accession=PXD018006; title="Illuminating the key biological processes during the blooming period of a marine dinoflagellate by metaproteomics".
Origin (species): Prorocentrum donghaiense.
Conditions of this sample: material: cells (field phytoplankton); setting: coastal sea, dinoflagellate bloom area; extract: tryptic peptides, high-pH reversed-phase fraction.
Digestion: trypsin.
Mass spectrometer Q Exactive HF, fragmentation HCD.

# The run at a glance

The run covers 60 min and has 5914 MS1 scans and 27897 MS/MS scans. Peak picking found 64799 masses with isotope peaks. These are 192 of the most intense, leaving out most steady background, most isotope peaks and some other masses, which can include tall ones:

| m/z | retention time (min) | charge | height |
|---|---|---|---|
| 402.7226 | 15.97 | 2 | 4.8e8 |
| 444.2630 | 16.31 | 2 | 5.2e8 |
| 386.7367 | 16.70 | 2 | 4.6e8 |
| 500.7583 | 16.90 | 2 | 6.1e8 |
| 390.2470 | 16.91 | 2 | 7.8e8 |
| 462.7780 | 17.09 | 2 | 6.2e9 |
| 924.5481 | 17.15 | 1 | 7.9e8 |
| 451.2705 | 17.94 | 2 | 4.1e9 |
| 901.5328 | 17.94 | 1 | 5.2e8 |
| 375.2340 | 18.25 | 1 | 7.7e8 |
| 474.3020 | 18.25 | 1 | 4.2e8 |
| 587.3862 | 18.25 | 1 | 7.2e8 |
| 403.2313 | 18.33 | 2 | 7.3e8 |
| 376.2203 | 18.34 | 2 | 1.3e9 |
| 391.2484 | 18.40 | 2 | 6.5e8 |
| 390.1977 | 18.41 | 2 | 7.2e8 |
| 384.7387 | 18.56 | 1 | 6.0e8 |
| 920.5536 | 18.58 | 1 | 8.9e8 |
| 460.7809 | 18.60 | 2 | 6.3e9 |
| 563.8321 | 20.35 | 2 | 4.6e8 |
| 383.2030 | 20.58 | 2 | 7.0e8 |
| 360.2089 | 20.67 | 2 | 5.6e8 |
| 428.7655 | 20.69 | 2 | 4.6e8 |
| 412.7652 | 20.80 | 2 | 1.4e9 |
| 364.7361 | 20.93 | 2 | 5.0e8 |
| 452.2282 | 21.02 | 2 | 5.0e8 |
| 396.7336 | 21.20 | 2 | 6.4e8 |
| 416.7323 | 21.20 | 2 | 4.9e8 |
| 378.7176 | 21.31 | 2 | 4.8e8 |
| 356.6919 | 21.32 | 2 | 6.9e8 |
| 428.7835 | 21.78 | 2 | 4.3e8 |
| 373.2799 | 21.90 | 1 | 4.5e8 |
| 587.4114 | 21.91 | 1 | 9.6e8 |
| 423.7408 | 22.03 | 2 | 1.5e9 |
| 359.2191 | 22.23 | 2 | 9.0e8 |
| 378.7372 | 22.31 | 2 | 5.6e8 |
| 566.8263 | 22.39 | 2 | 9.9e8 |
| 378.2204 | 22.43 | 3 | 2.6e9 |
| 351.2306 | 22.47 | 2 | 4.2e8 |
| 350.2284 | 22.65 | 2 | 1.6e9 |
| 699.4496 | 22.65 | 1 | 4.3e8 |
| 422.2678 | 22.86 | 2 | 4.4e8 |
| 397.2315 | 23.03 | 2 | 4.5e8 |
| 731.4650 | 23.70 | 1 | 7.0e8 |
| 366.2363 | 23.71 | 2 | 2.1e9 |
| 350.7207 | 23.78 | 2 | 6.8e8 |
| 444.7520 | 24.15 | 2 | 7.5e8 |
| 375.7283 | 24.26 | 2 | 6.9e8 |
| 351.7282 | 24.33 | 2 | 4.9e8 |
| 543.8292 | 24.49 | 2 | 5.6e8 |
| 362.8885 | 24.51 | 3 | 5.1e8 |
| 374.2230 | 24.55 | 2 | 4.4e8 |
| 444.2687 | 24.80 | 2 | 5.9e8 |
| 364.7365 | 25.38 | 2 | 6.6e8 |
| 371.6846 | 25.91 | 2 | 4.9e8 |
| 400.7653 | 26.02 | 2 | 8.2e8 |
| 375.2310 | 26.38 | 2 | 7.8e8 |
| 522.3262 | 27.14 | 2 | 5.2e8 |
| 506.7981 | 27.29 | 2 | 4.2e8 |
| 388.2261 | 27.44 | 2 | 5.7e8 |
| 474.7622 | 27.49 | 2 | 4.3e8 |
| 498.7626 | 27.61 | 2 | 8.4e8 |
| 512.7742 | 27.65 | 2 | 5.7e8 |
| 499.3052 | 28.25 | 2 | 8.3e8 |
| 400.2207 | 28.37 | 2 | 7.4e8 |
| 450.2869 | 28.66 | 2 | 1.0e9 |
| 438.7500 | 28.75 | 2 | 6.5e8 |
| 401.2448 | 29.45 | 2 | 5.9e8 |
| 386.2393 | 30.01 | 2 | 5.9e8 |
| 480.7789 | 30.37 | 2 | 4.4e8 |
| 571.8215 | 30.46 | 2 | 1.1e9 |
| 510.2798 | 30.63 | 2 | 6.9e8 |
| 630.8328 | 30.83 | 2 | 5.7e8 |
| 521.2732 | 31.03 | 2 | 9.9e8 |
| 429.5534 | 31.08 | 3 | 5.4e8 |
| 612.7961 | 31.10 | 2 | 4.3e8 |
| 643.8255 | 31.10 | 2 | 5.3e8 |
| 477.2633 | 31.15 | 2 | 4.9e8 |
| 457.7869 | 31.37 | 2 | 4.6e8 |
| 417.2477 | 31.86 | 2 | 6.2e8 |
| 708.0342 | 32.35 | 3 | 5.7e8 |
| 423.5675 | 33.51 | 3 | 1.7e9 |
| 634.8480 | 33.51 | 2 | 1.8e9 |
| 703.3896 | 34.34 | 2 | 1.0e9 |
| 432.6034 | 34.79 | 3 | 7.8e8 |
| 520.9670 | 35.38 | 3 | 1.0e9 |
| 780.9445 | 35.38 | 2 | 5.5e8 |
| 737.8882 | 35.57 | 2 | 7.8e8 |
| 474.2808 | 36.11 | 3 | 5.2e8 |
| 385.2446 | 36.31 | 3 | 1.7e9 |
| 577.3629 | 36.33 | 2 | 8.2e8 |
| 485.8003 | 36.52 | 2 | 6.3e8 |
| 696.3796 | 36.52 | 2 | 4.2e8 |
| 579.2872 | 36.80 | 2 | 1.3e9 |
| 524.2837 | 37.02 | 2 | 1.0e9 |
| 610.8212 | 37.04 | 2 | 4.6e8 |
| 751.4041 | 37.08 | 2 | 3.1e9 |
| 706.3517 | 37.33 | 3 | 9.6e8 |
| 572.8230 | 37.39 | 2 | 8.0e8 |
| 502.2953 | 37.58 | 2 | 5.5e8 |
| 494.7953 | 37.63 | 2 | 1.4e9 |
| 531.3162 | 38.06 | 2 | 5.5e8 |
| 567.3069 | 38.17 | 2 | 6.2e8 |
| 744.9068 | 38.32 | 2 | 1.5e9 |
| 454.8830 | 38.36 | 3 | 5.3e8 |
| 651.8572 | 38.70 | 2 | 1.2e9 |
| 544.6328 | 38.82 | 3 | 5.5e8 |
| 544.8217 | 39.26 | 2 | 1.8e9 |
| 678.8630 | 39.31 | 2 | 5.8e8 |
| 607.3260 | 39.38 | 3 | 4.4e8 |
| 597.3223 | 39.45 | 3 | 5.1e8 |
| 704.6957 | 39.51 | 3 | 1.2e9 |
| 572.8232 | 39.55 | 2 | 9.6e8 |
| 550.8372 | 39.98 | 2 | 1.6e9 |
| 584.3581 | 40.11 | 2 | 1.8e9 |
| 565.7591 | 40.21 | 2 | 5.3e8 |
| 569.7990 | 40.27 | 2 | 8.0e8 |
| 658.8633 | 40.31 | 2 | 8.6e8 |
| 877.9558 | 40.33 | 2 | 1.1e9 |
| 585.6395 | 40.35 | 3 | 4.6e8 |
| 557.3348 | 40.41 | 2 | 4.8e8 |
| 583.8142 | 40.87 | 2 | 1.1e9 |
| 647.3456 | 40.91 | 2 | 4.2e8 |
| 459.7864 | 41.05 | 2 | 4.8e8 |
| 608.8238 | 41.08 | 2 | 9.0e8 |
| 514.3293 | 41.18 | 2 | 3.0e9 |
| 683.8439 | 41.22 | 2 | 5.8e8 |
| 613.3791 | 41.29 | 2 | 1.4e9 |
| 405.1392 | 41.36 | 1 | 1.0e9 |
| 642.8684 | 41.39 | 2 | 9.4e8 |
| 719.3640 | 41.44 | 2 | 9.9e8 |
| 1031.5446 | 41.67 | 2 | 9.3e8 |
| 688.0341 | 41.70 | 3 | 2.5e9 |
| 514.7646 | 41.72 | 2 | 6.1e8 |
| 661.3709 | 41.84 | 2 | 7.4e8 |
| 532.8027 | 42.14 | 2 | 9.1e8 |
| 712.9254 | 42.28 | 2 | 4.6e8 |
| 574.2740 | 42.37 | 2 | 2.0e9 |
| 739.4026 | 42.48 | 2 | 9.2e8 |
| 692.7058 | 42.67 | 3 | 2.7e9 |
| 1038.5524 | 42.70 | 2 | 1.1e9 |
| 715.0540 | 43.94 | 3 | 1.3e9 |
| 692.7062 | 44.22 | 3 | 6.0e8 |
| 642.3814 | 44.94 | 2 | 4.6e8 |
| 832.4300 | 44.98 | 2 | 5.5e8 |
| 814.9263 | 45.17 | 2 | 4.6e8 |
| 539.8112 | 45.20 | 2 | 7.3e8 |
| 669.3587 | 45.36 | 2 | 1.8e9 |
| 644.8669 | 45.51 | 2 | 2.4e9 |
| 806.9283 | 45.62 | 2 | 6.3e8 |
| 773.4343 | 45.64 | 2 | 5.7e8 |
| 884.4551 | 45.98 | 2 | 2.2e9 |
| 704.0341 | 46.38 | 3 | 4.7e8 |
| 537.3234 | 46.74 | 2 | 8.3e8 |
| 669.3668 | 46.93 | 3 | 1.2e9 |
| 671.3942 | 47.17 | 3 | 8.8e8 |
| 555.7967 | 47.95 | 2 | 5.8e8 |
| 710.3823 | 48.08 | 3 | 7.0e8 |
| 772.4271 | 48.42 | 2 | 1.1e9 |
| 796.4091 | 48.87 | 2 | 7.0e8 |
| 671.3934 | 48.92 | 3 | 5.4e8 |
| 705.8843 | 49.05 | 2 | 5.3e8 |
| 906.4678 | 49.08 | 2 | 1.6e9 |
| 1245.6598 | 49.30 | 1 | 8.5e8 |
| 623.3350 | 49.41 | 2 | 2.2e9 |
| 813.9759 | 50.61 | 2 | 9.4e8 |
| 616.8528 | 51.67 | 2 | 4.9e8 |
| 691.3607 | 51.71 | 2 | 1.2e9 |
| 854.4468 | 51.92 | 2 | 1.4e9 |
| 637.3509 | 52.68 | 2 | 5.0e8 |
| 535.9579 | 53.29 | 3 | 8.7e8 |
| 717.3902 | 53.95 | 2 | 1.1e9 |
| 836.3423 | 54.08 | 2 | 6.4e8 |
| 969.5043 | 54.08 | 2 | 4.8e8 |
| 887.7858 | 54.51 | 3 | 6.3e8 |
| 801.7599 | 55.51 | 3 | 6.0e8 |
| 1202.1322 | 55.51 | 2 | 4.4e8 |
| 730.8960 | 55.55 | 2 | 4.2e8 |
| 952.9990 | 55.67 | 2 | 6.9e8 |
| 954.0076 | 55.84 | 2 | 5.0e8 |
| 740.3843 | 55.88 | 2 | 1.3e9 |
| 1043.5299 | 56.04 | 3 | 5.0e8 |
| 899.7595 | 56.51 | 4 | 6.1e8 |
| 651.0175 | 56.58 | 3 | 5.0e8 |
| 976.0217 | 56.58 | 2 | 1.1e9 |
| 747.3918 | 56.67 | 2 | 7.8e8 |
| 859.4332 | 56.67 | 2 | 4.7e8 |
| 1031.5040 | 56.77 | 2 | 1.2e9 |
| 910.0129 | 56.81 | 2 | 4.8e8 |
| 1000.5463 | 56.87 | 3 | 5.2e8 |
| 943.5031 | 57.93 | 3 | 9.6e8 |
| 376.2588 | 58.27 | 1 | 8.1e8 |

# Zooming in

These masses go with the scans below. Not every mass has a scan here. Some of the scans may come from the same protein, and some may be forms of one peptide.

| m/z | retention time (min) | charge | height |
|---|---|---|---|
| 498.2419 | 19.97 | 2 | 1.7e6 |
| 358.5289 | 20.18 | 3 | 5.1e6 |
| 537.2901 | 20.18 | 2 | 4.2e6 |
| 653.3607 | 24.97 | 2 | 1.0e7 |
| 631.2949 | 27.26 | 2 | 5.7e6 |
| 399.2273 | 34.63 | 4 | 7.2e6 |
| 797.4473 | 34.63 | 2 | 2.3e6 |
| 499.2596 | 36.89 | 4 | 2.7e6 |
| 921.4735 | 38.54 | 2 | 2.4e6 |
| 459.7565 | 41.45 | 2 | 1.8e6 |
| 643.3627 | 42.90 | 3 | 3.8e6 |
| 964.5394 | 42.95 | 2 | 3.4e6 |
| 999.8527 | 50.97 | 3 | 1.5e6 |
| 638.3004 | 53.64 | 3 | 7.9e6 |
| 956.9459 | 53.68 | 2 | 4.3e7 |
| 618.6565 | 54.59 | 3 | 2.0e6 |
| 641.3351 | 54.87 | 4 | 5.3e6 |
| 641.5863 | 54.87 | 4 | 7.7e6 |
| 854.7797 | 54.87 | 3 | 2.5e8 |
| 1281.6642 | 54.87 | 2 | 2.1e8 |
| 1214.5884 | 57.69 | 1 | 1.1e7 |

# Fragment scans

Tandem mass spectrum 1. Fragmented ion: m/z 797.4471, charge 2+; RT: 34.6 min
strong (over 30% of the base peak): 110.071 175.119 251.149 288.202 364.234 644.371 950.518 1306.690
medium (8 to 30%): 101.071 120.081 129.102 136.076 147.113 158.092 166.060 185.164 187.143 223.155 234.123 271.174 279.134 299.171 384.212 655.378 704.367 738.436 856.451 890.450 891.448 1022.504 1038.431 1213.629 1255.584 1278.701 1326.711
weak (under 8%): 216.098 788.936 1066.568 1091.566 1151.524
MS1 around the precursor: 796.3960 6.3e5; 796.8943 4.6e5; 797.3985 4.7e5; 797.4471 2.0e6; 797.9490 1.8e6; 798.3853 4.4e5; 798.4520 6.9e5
Call: LHLFARPDVAGELR (confidence 0.90)
Protein: Uncharacterized protein (PCOR1329_LOCUS29325, A0ABN9SH83, Prorocentrum cordatum)
Peak labels: {"y1": 175.119, "y2": 288.202, "y6": 644.371, "y8": 856.451, "b2": 251.149, "b3": 364.234, "b6": 738.436, "b8": 950.518, "b12": 1306.690, "y1-NH3": 158.092, "y2-NH3": 271.174, "y10-NH3": 1066.568, "y11-NH3": 1213.629, "y12-NH3": 1326.711, "a2": 223.155, "precursor-NH3^2": 788.936, "imm. H": 110.071, "imm. F": 120.081}

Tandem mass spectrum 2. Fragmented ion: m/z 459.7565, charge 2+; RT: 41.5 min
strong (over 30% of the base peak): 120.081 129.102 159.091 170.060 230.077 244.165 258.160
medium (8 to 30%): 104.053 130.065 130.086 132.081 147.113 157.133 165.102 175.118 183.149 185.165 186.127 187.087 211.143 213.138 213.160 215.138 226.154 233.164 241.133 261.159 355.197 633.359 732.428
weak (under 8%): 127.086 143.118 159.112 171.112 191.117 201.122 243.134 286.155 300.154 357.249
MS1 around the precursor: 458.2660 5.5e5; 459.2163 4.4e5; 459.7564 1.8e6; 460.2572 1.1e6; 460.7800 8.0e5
Call: WVLFEPK (confidence 0.98)
Protein: JmjC domain-containing protein (PCOR1329_LOCUS24555, A0ABN9RXE3, Prorocentrum cordatum)
Peak labels: {"y1": 147.113, "y2": 244.165, "y5": 633.359, "y6": 732.428, "b2": 286.155, "y1-H2O": 129.102, "y1-NH3": 130.086, "y2-H2O": 226.154, "y3-H2O": 355.197, "a2": 258.160, "internal VL-CO": 185.165, "internal VL": 213.160, "internal LF-CO": 233.164, "internal LF": 261.159, "imm. F": 120.081, "imm. W": 159.091}

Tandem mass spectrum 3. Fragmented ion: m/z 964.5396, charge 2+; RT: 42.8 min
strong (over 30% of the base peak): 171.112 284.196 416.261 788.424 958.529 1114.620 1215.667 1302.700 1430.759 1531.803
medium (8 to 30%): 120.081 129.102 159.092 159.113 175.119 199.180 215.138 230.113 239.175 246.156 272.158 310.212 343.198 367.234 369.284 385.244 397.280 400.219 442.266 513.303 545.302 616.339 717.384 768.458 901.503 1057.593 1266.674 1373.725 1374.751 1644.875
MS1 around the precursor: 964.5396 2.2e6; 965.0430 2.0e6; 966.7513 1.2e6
Call: VAIITGASTGVGLATAEGLAR (confidence 0.99)
Protein: Protochlorophyllide reductase (PCOR1329_LOCUS80413, A0ABN9XXZ1, Prorocentrum cordatum)
Peak labels: {"y1": 175.119, "y2": 246.156, "y4": 416.261, "y5": 545.302, "y6": 616.339, "y7": 717.384, "y8": 788.424, "y9": 901.503, "y10": 958.529, "y11": 1057.593, "y12": 1114.620, "y13": 1215.667, "y14": 1302.700, "y15": 1373.725, "y16": 1430.759, "y17": 1531.803, "y18": 1644.875, "b2": 171.112, "b3": 284.196, "b4": 397.280, "a4": 369.284, "internal IT": 215.138, "internal TGA": 230.113, "internal ITG": 272.158, "internal ITGA": 343.198, "internal IITG": 385.244}

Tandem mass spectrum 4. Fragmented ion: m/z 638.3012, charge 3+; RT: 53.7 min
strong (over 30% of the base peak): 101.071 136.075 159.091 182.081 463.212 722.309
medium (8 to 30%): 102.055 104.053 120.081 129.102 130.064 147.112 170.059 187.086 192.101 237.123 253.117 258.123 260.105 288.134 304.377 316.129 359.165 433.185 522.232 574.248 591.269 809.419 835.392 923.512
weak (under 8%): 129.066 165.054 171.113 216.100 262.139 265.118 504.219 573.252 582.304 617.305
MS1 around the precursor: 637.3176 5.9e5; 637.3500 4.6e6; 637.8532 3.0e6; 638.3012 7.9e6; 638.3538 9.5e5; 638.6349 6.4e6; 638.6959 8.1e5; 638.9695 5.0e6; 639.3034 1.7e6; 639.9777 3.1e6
Call: YTWAIWEQIMQSNDK (confidence 0.99)
Protein: Eukaryotic translation initiation factor 4E (PCOR1329_LOCUS41803, A0ABN9TS45, Prorocentrum cordatum)
Peak labels: {"y1": 147.112, "y2": 262.139, "y4": 463.212, "y5": 591.269, "y6": 722.309, "y7": 835.392, "b2": 265.118, "b4": 522.232, "y1-H2O": 129.102, "y5-NH3": 574.248, "b3-H2O": 433.185, "b4-H2O": 504.219, "b5-H2O": 617.305, "a2": 237.123, "internal WA": 258.123, "internal MQ": 260.105, "internal TW": 288.134, "internal WE": 316.129, "imm. Q": 101.071, "imm. E": 102.055, "imm. M": 104.053, "imm. Y": 136.075, "imm. W": 159.091}

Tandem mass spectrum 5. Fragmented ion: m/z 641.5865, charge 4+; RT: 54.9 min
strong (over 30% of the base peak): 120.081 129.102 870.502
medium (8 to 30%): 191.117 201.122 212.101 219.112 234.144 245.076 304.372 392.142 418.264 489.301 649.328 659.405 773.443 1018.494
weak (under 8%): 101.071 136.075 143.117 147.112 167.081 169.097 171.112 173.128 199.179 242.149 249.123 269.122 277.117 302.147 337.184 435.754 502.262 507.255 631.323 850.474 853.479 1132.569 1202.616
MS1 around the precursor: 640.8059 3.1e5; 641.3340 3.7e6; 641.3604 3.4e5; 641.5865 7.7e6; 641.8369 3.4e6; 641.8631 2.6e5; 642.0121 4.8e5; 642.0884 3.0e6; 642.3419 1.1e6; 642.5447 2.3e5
Call: FPGM[Oxidation]LSPSKGIAFEDVPNGLAALSK picked at isotope +1 (confidence 0.55); alternatively FP[Oxidation]GMLSPSKGIAFEDVPNGLAALSK picked at isotope +1 (confidence 0.25); alternatively FPGMLSP[Oxidation]SKGIAFEDVPNGLAALSK picked at isotope +1 (confidence 0.05)
Same sequence; the site is what is uncertain.
Protein: a variant or close relative of Uncharacterized protein (PCOR1329_LOCUS72770, A0ABN9X2D2, Prorocentrum cordatum)
Peak labels under the best match: {"y1": 147.112, "y2": 234.144, "y4": 418.264, "y5": 489.301, "y7": 659.405, "y8": 773.443, "y9": 870.502, "y9^2": 435.754, "b3": 302.147, "b10": 1018.494, "b12": 1202.616, "y1-H2O": 129.102, "y4-NH3^2": 201.122, "y9-NH3": 853.479, "internal GI-CO": 143.117, "internal GI": 171.112, "internal AF-CO": 191.117, "internal PN": 212.101, "internal AF": 219.112, "internal GIA": 242.149, "internal ED": 245.076, "internal FE-CO": 249.123, "internal PNG": 269.122, "internal FE": 277.117, "internal FED": 392.142, "imm. F": 120.081}

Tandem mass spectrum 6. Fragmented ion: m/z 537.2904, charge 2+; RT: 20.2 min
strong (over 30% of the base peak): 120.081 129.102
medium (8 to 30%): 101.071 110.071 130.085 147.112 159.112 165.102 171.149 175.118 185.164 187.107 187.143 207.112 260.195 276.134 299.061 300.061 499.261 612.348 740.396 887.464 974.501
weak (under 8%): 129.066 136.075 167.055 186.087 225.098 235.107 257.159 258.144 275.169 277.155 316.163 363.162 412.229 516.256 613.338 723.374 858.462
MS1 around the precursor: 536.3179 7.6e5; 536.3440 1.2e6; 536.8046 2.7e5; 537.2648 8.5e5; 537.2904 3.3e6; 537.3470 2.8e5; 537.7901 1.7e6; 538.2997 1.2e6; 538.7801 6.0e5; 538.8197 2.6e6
Call: VSFQLSHQK (confidence 0.99)
Protein: Thioredoxin domain-containing protein (PCOR1329_LOCUS41188, A0ABN9TQ08, Prorocentrum cordatum)
Peak labels: {"y1": 147.112, "y2": 275.169, "y3": 412.229, "y4": 499.261, "y5": 612.348, "y6": 740.396, "y7": 887.464, "y8": 974.501, "b2": 187.107, "y1-H2O": 129.102, "y1-NH3": 130.085, "y2-H2O": 257.159, "y2-NH3": 258.144, "y6-NH3": 723.374, "b3-H2O": 316.163, "a2": 159.112, "internal SF-CO": 207.112, "internal SH": 225.098, "internal SF": 235.107, "internal FQ": 276.134, "internal SFQ": 363.162, "imm. Q": 101.071, "imm. H": 110.071, "imm. F": 120.081}

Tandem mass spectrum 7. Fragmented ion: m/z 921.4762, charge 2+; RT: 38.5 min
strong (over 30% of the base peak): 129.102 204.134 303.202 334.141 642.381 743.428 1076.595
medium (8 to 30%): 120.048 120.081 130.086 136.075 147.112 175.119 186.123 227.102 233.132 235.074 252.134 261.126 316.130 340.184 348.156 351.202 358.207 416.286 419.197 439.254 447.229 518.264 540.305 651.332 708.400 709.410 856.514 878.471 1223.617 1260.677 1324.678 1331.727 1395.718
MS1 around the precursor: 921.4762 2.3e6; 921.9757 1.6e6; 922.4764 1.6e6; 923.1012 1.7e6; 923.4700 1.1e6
Call: VSM[Oxidation]LATM[Oxidation]GYITPELVGK (confidence 0.99)
Protein: a variant or close relative of Uncharacterized protein (PCOR1329_LOCUS72770, A0ABN9X2D2, Prorocentrum cordatum)
Peak labels: {"y1": 147.112, "y2": 204.134, "y3": 303.202, "y4": 416.286, "y6": 642.381, "y7": 743.428, "y8": 856.514, "y10": 1076.595, "y12": 1324.678, "y13": 1395.718, "b3": 334.141, "b4": 447.229, "b5": 518.264, "y1-H2O": 129.102, "y1-NH3": 130.086, "y2-H2O": 186.123, "y12-CH4SO": 1260.677, "b3-H2O": 316.130, "internal PE": 227.102, "internal M[Oxidation]L-CO": 233.132, "internal SM[Oxidation]": 235.074, "internal M[Oxidation]L": 261.126, "internal PEL": 340.184, "internal SM[Oxidation]L": 348.156, "internal SM[Oxidation]LA": 419.197, "internal PELV": 439.254, "imm. Y": 136.075}

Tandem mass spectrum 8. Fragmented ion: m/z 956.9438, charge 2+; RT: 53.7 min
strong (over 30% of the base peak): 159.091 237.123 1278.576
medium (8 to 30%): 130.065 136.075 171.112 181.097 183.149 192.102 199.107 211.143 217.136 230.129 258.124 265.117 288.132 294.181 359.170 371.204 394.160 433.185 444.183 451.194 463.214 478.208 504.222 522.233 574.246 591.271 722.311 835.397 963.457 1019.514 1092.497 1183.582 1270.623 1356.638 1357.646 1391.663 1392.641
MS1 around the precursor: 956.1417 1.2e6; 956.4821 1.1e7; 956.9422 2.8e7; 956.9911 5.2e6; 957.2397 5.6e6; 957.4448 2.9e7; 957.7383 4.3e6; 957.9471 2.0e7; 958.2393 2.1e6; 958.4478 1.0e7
Same neutral mass as scan 4, in a different charge state and at about the same time. Recurring here: that scan's b2, b4, y4, y5, y6 and y7.
Call: YTWAIWEQIMQSNDK (confidence 0.99)
Protein: Eukaryotic translation initiation factor 4E (PCOR1329_LOCUS41803, A0ABN9TS45, Prorocentrum cordatum)
Peak labels: {"y4": 463.214, "y5": 591.271, "y6": 722.311, "y7": 835.397, "y8": 963.457, "y9": 1092.497, "y10": 1278.576, "y11": 1391.663, "b2": 265.117, "b3": 451.194, "b4": 522.233, "y5-NH3": 574.246, "b3-H2O": 433.185, "b4-H2O": 504.222, "a2": 237.123, "internal WA-CO": 230.129, "internal WA": 258.124, "internal TW": 288.132, "internal TWA": 359.170, "internal WAI": 371.204, "internal WEQ": 444.183, "imm. Y": 136.075, "imm. W": 159.091}

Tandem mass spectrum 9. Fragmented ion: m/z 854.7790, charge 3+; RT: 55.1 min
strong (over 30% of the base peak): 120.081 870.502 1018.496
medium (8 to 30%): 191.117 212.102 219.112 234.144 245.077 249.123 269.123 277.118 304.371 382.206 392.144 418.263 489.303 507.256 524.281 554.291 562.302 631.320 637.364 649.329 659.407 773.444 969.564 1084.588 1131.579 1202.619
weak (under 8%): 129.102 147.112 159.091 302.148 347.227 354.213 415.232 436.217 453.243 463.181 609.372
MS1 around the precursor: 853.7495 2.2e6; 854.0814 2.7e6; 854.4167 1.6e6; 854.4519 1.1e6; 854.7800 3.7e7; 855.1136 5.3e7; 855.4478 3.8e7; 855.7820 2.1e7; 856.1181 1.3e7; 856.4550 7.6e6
Call: FPGM[Oxidation]LSPSKGIAFEDVPNGLAALSK (confidence 0.98)
Protein: a variant or close relative of Uncharacterized protein (PCOR1329_LOCUS72770, A0ABN9X2D2, Prorocentrum cordatum)
Peak labels: {"y1": 147.112, "y2": 234.144, "y3": 347.227, "y4": 418.263, "y5": 489.303, "y7": 659.407, "y8": 773.444, "y9": 870.502, "y10": 969.564, "y11": 1084.588, "b3": 302.148, "b10": 1018.496, "b11": 1131.579, "b12": 1202.619, "y1-H2O": 129.102, "internal AF-CO": 191.117, "internal PN": 212.102, "internal AF": 219.112, "internal ED": 245.077, "internal FE-CO": 249.123, "internal PNG": 269.123, "internal FE": 277.118, "internal PNGL": 382.206, "internal FED": 392.144, "internal PNGLA": 453.243, "internal AFED": 463.181, "internal PNGLAA": 524.281, "imm. F": 120.081}

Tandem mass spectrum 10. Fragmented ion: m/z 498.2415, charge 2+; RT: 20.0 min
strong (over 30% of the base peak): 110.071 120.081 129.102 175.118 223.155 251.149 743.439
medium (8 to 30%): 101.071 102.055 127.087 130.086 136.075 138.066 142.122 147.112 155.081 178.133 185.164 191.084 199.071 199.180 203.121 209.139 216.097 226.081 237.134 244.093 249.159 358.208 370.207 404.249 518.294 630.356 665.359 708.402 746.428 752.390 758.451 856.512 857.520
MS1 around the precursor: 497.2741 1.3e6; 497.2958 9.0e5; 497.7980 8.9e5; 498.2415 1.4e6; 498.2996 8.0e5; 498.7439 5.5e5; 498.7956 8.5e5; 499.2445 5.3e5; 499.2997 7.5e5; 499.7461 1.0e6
Call: NESFNSGLK (confidence 0.99)
Protein: Eukaryotic translation initiation factor 4E (PCOR1329_LOCUS41803, A0ABN9TS45, Prorocentrum cordatum)
Peak labels: {"y1": 147.112, "y4": 404.249, "y5": 518.294, "y6": 665.359, "y7": 752.390, "b2": 244.093, "y1-H2O": 129.102, "y1-NH3": 130.086, "b2-H2O": 226.081, "a2": 216.097, "imm. E": 102.055, "imm. F": 120.081}

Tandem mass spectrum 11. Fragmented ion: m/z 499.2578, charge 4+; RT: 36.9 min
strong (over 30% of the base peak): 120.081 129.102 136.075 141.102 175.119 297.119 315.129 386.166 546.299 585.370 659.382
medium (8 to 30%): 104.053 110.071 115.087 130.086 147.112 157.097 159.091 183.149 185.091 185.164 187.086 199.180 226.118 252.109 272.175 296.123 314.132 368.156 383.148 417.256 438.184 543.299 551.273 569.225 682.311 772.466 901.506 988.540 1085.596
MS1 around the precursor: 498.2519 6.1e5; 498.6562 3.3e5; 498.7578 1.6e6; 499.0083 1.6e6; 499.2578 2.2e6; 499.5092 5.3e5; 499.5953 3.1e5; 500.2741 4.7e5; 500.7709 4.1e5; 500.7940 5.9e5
Call: LWNHMPQPSELLENKR picked at isotope +2 (confidence 0.95)
Protein: Eukaryotic translation initiation factor 4E (PCOR1329_LOCUS41803, A0ABN9TS45, Prorocentrum cordatum)
Peak labels: {"y1": 175.119, "y3": 417.256, "y4": 546.299, "y5": 659.382, "y6": 772.466, "y7": 901.506, "y8": 988.540, "y9": 1085.596, "y9^2": 543.299, "b4": 551.273, "b5": 682.311, "a2": 272.175, "internal PSE-H2O": 296.123, "internal PSE": 314.132, "internal NHM": 383.148, "internal WNH": 438.184, "internal WNHM": 569.225, "imm. M": 104.053, "imm. H": 110.071, "imm. W": 159.091}

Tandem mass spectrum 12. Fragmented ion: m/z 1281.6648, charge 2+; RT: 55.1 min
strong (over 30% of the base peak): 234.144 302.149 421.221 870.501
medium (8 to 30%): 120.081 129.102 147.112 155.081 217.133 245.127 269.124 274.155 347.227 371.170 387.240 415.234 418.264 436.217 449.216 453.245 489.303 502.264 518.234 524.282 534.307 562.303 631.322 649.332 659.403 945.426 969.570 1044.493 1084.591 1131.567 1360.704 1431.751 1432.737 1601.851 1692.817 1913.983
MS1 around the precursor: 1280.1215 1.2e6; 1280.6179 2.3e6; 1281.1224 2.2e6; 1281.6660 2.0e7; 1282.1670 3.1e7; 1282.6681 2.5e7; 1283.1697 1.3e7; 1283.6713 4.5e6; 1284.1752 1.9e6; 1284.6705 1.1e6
Same neutral mass as scan 9, in a different charge state and at about the same time. Recurring here: scan 9's y2, y3, y4, y5, y7, y9, y10 and y11.
Call: FPGM[Oxidation]LSPSKGIAFEDVPNGLAALSK (confidence 0.98)
Protein: a variant or close relative of Uncharacterized protein (PCOR1329_LOCUS72770, A0ABN9X2D2, Prorocentrum cordatum)
Peak labels: {"y1": 147.112, "y2": 234.144, "y3": 347.227, "y4": 418.264, "y5": 489.303, "y7": 659.403, "y9": 870.501, "y10": 969.570, "y11": 1084.591, "y13": 1360.704, "y14": 1431.751, "y16": 1601.851, "b2": 245.127, "b3": 302.149, "b11": 1131.567, "b16": 1692.817, "y1-H2O": 129.102, "a2": 217.133, "a3": 274.155, "internal PG": 155.081, "internal PNG": 269.124, "internal PNGLA": 453.245, "internal PNGLAA": 524.282, "imm. F": 120.081}

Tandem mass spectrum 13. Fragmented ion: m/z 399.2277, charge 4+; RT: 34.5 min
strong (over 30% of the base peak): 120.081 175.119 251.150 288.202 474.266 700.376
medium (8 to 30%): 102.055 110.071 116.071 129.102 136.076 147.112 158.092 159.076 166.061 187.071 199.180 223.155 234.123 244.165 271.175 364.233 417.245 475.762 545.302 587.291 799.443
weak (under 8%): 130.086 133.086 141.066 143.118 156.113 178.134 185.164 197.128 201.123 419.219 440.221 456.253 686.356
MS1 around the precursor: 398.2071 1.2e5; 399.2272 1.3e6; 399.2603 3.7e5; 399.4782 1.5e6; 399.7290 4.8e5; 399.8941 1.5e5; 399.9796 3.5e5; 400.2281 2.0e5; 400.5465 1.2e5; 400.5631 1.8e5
The same neutral mass as scan 1, in a different charge state and at about the same time. Shared peaks include that scan's b2, b3, y1 and y2.
Call: LHLFARPDVAGELR (confidence 0.99)
Protein: Uncharacterized protein (PCOR1329_LOCUS29325, A0ABN9SH83, Prorocentrum cordatum)
Peak labels: {"y1": 175.119, "y2": 288.202, "y3": 417.245, "y4": 474.266, "y5": 545.302, "b2": 251.150, "b3": 364.233, "b8^2": 475.762, "y1-NH3": 158.092, "y2-NH3": 271.175, "y4-H2O": 456.253, "a2": 223.155, "internal GE-CO": 159.076, "internal GE": 187.071, "internal ARPD": 440.221, "imm. E": 102.055, "imm. H": 110.071, "imm. F": 120.081}

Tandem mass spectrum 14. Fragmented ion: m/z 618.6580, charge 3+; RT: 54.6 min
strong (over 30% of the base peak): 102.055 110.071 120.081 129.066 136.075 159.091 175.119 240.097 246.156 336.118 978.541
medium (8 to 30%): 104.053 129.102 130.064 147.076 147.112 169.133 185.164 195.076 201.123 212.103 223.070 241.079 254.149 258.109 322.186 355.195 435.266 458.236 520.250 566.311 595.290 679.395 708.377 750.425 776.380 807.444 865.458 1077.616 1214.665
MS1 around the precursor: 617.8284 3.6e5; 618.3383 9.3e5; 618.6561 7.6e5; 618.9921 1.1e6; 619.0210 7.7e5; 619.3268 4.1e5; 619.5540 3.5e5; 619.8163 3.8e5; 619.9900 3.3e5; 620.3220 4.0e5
Call: EQPDGLHVIDAIMIFR (confidence 0.99)
Protein: Eukaryotic translation initiation factor 4E (PCOR1329_LOCUS41803, A0ABN9TS45, Prorocentrum cordatum)
Peak labels: {"y1": 175.119, "y2": 322.186, "y3": 435.266, "y4": 566.311, "y5": 679.395, "y6": 750.425, "y7": 865.458, "y8": 978.541, "y9": 1077.616, "y10": 1214.665, "b2": 258.109, "b2-H2O": 240.097, "b2-NH3": 241.079, "a1": 102.055, "internal PDGLH": 520.250, "imm. M": 104.053, "imm. H": 110.071, "imm. F": 120.081}

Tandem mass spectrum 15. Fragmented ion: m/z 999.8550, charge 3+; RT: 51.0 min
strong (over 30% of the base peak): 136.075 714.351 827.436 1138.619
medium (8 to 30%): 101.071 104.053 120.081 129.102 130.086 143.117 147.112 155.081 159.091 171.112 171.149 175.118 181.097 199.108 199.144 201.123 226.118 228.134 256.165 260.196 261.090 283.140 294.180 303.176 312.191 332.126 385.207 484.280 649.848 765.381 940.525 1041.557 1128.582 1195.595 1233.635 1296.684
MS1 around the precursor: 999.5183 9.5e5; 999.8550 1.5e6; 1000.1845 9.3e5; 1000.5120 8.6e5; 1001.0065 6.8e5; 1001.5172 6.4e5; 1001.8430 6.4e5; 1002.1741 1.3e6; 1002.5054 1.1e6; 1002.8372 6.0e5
Call: VVGIDLGTTNSAVAAMEAGTPTIIPNAEGAR picked at isotope +1 (confidence 0.90)
Protein: Uncharacterized protein (PCOR1329_LOCUS51729, A0ABN9UVS5, Prorocentrum cordatum)
Peak labels: {"y1": 175.118, "y3": 303.176, "y7": 714.351, "y8": 827.436, "y9": 940.525, "y10": 1041.557, "y11": 1138.619, "y13": 1296.684, "b2": 199.144, "b3": 256.165, "b5": 484.280, "b12": 1128.582, "a2": 171.149, "internal GI-CO": 143.117, "internal GI": 171.112, "internal TP-H2O": 181.097, "internal TP": 199.108, "internal ME": 261.090, "internal PNA": 283.140, "internal PTI-H2O": 294.180, "internal PTI": 312.191, "internal AME": 332.126, "internal VGID": 385.207, "imm. M": 104.053}

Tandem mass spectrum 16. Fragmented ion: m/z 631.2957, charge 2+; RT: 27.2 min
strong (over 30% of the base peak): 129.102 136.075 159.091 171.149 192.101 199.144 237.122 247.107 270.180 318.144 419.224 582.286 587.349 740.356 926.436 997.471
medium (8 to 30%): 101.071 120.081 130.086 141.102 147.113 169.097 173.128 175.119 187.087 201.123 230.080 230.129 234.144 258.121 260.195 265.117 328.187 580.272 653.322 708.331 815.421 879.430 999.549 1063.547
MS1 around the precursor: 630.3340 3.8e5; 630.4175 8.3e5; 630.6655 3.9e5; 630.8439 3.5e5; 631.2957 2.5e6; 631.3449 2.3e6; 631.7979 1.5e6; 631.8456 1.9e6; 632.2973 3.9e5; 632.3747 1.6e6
Call: YTAWSAYGQSK (confidence 0.99)
Protein: Protochlorophyllide reductase (PCOR1329_LOCUS80413, A0ABN9XXZ1, Prorocentrum cordatum)
Peak labels: {"y1": 147.113, "y2": 234.144, "y4": 419.224, "y5": 582.286, "y6": 653.322, "y7": 740.356, "y8": 926.436, "y9": 997.471, "b2": 265.117, "y1-H2O": 129.102, "y1-NH3": 130.086, "b2-H2O": 247.107, "b3-H2O": 318.144, "a2": 237.122, "internal AW-CO": 230.129, "internal AW": 258.121, "imm. Q": 101.071, "imm. Y": 136.075, "imm. W": 159.091}

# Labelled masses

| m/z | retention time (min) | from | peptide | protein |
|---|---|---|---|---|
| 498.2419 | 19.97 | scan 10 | NESFNSGLK | Eukaryotic translation initiation factor 4E (A0ABN9TS45) |
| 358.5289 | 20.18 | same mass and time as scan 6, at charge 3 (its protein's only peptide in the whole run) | VSFQLSHQK | Thioredoxin domain-containing protein (A0ABN9TQ08) (rests on one peptide) |
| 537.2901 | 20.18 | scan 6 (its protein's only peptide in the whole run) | VSFQLSHQK | Thioredoxin domain-containing protein (A0ABN9TQ08) (rests on one peptide) |
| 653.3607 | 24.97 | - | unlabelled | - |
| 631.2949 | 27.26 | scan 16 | YTAWSAYGQSK | Protochlorophyllide reductase (A0ABN9XXZ1) |
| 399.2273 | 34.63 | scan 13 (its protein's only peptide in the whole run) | LHLFARPDVAGELR | Uncharacterized protein (A0ABN9SH83) (rests on one peptide) |
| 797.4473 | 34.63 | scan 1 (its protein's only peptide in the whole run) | LHLFARPDVAGELR | Uncharacterized protein (A0ABN9SH83) (rests on one peptide) |
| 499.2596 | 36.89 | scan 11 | LWNHMPQPSELLENKR picked at isotope +2 | Eukaryotic translation initiation factor 4E (A0ABN9TS45) |
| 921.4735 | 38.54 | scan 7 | VSM[Oxidation]LATM[Oxidation]GYITPELVGK | a variant or close relative of Uncharacterized protein (A0ABN9X2D2) |
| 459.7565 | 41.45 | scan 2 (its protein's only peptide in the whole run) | WVLFEPK | JmjC domain-containing protein (A0ABN9RXE3) (rests on one peptide) |
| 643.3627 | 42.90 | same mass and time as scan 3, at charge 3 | VAIITGASTGVGLATAEGLAR | Protochlorophyllide reductase (A0ABN9XXZ1) |
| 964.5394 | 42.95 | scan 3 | VAIITGASTGVGLATAEGLAR | Protochlorophyllide reductase (A0ABN9XXZ1) |
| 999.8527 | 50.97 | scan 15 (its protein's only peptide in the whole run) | VVGIDLGTTNSAVAAMEAGTPTIIPNAEGAR picked at isotope +1 | Uncharacterized protein (A0ABN9UVS5) (rests on one peptide) |
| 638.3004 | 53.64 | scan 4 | YTWAIWEQIMQSNDK | Eukaryotic translation initiation factor 4E (A0ABN9TS45) |
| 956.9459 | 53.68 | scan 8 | YTWAIWEQIMQSNDK | Eukaryotic translation initiation factor 4E (A0ABN9TS45) |
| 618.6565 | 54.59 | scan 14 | EQPDGLHVIDAIMIFR | Eukaryotic translation initiation factor 4E (A0ABN9TS45) |
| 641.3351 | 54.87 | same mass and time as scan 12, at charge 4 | FPGM[Oxidation]LSPSKGIAFEDVPNGLAALSK | a variant or close relative of Uncharacterized protein (A0ABN9X2D2) |
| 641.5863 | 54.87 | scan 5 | FPGM[Oxidation]LSPSKGIAFEDVPNGLAALSK picked at isotope +1 (site uncertain) | a variant or close relative of Uncharacterized protein (A0ABN9X2D2) |
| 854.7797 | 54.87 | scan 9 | FPGM[Oxidation]LSPSKGIAFEDVPNGLAALSK | a variant or close relative of Uncharacterized protein (A0ABN9X2D2) |
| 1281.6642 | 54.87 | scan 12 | FPGM[Oxidation]LSPSKGIAFEDVPNGLAALSK | a variant or close relative of Uncharacterized protein (A0ABN9X2D2) |
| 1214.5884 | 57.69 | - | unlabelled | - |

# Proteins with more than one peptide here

- Scans 3 and 16: 2 peptides of Protochlorophyllide reductase (PCOR1329_LOCUS80413, A0ABN9XXZ1, Prorocentrum cordatum). These scans cover residues 97-117 and 264-274 of its 366 residues.
- Scans 4, 8, 10, 11 and 14: 4 peptides of Eukaryotic translation initiation factor 4E (PCOR1329_LOCUS41803, A0ABN9TS45, Prorocentrum cordatum). These scans cover residues 8-16, 37-51, 74-89 and 93-108 of its 226 residues.
- Scans 5, 7, 9 and 12: 2 peptides of Uncharacterized protein (PCOR1329_LOCUS72770, A0ABN9X2D2, Prorocentrum cordatum) or of its close relatives.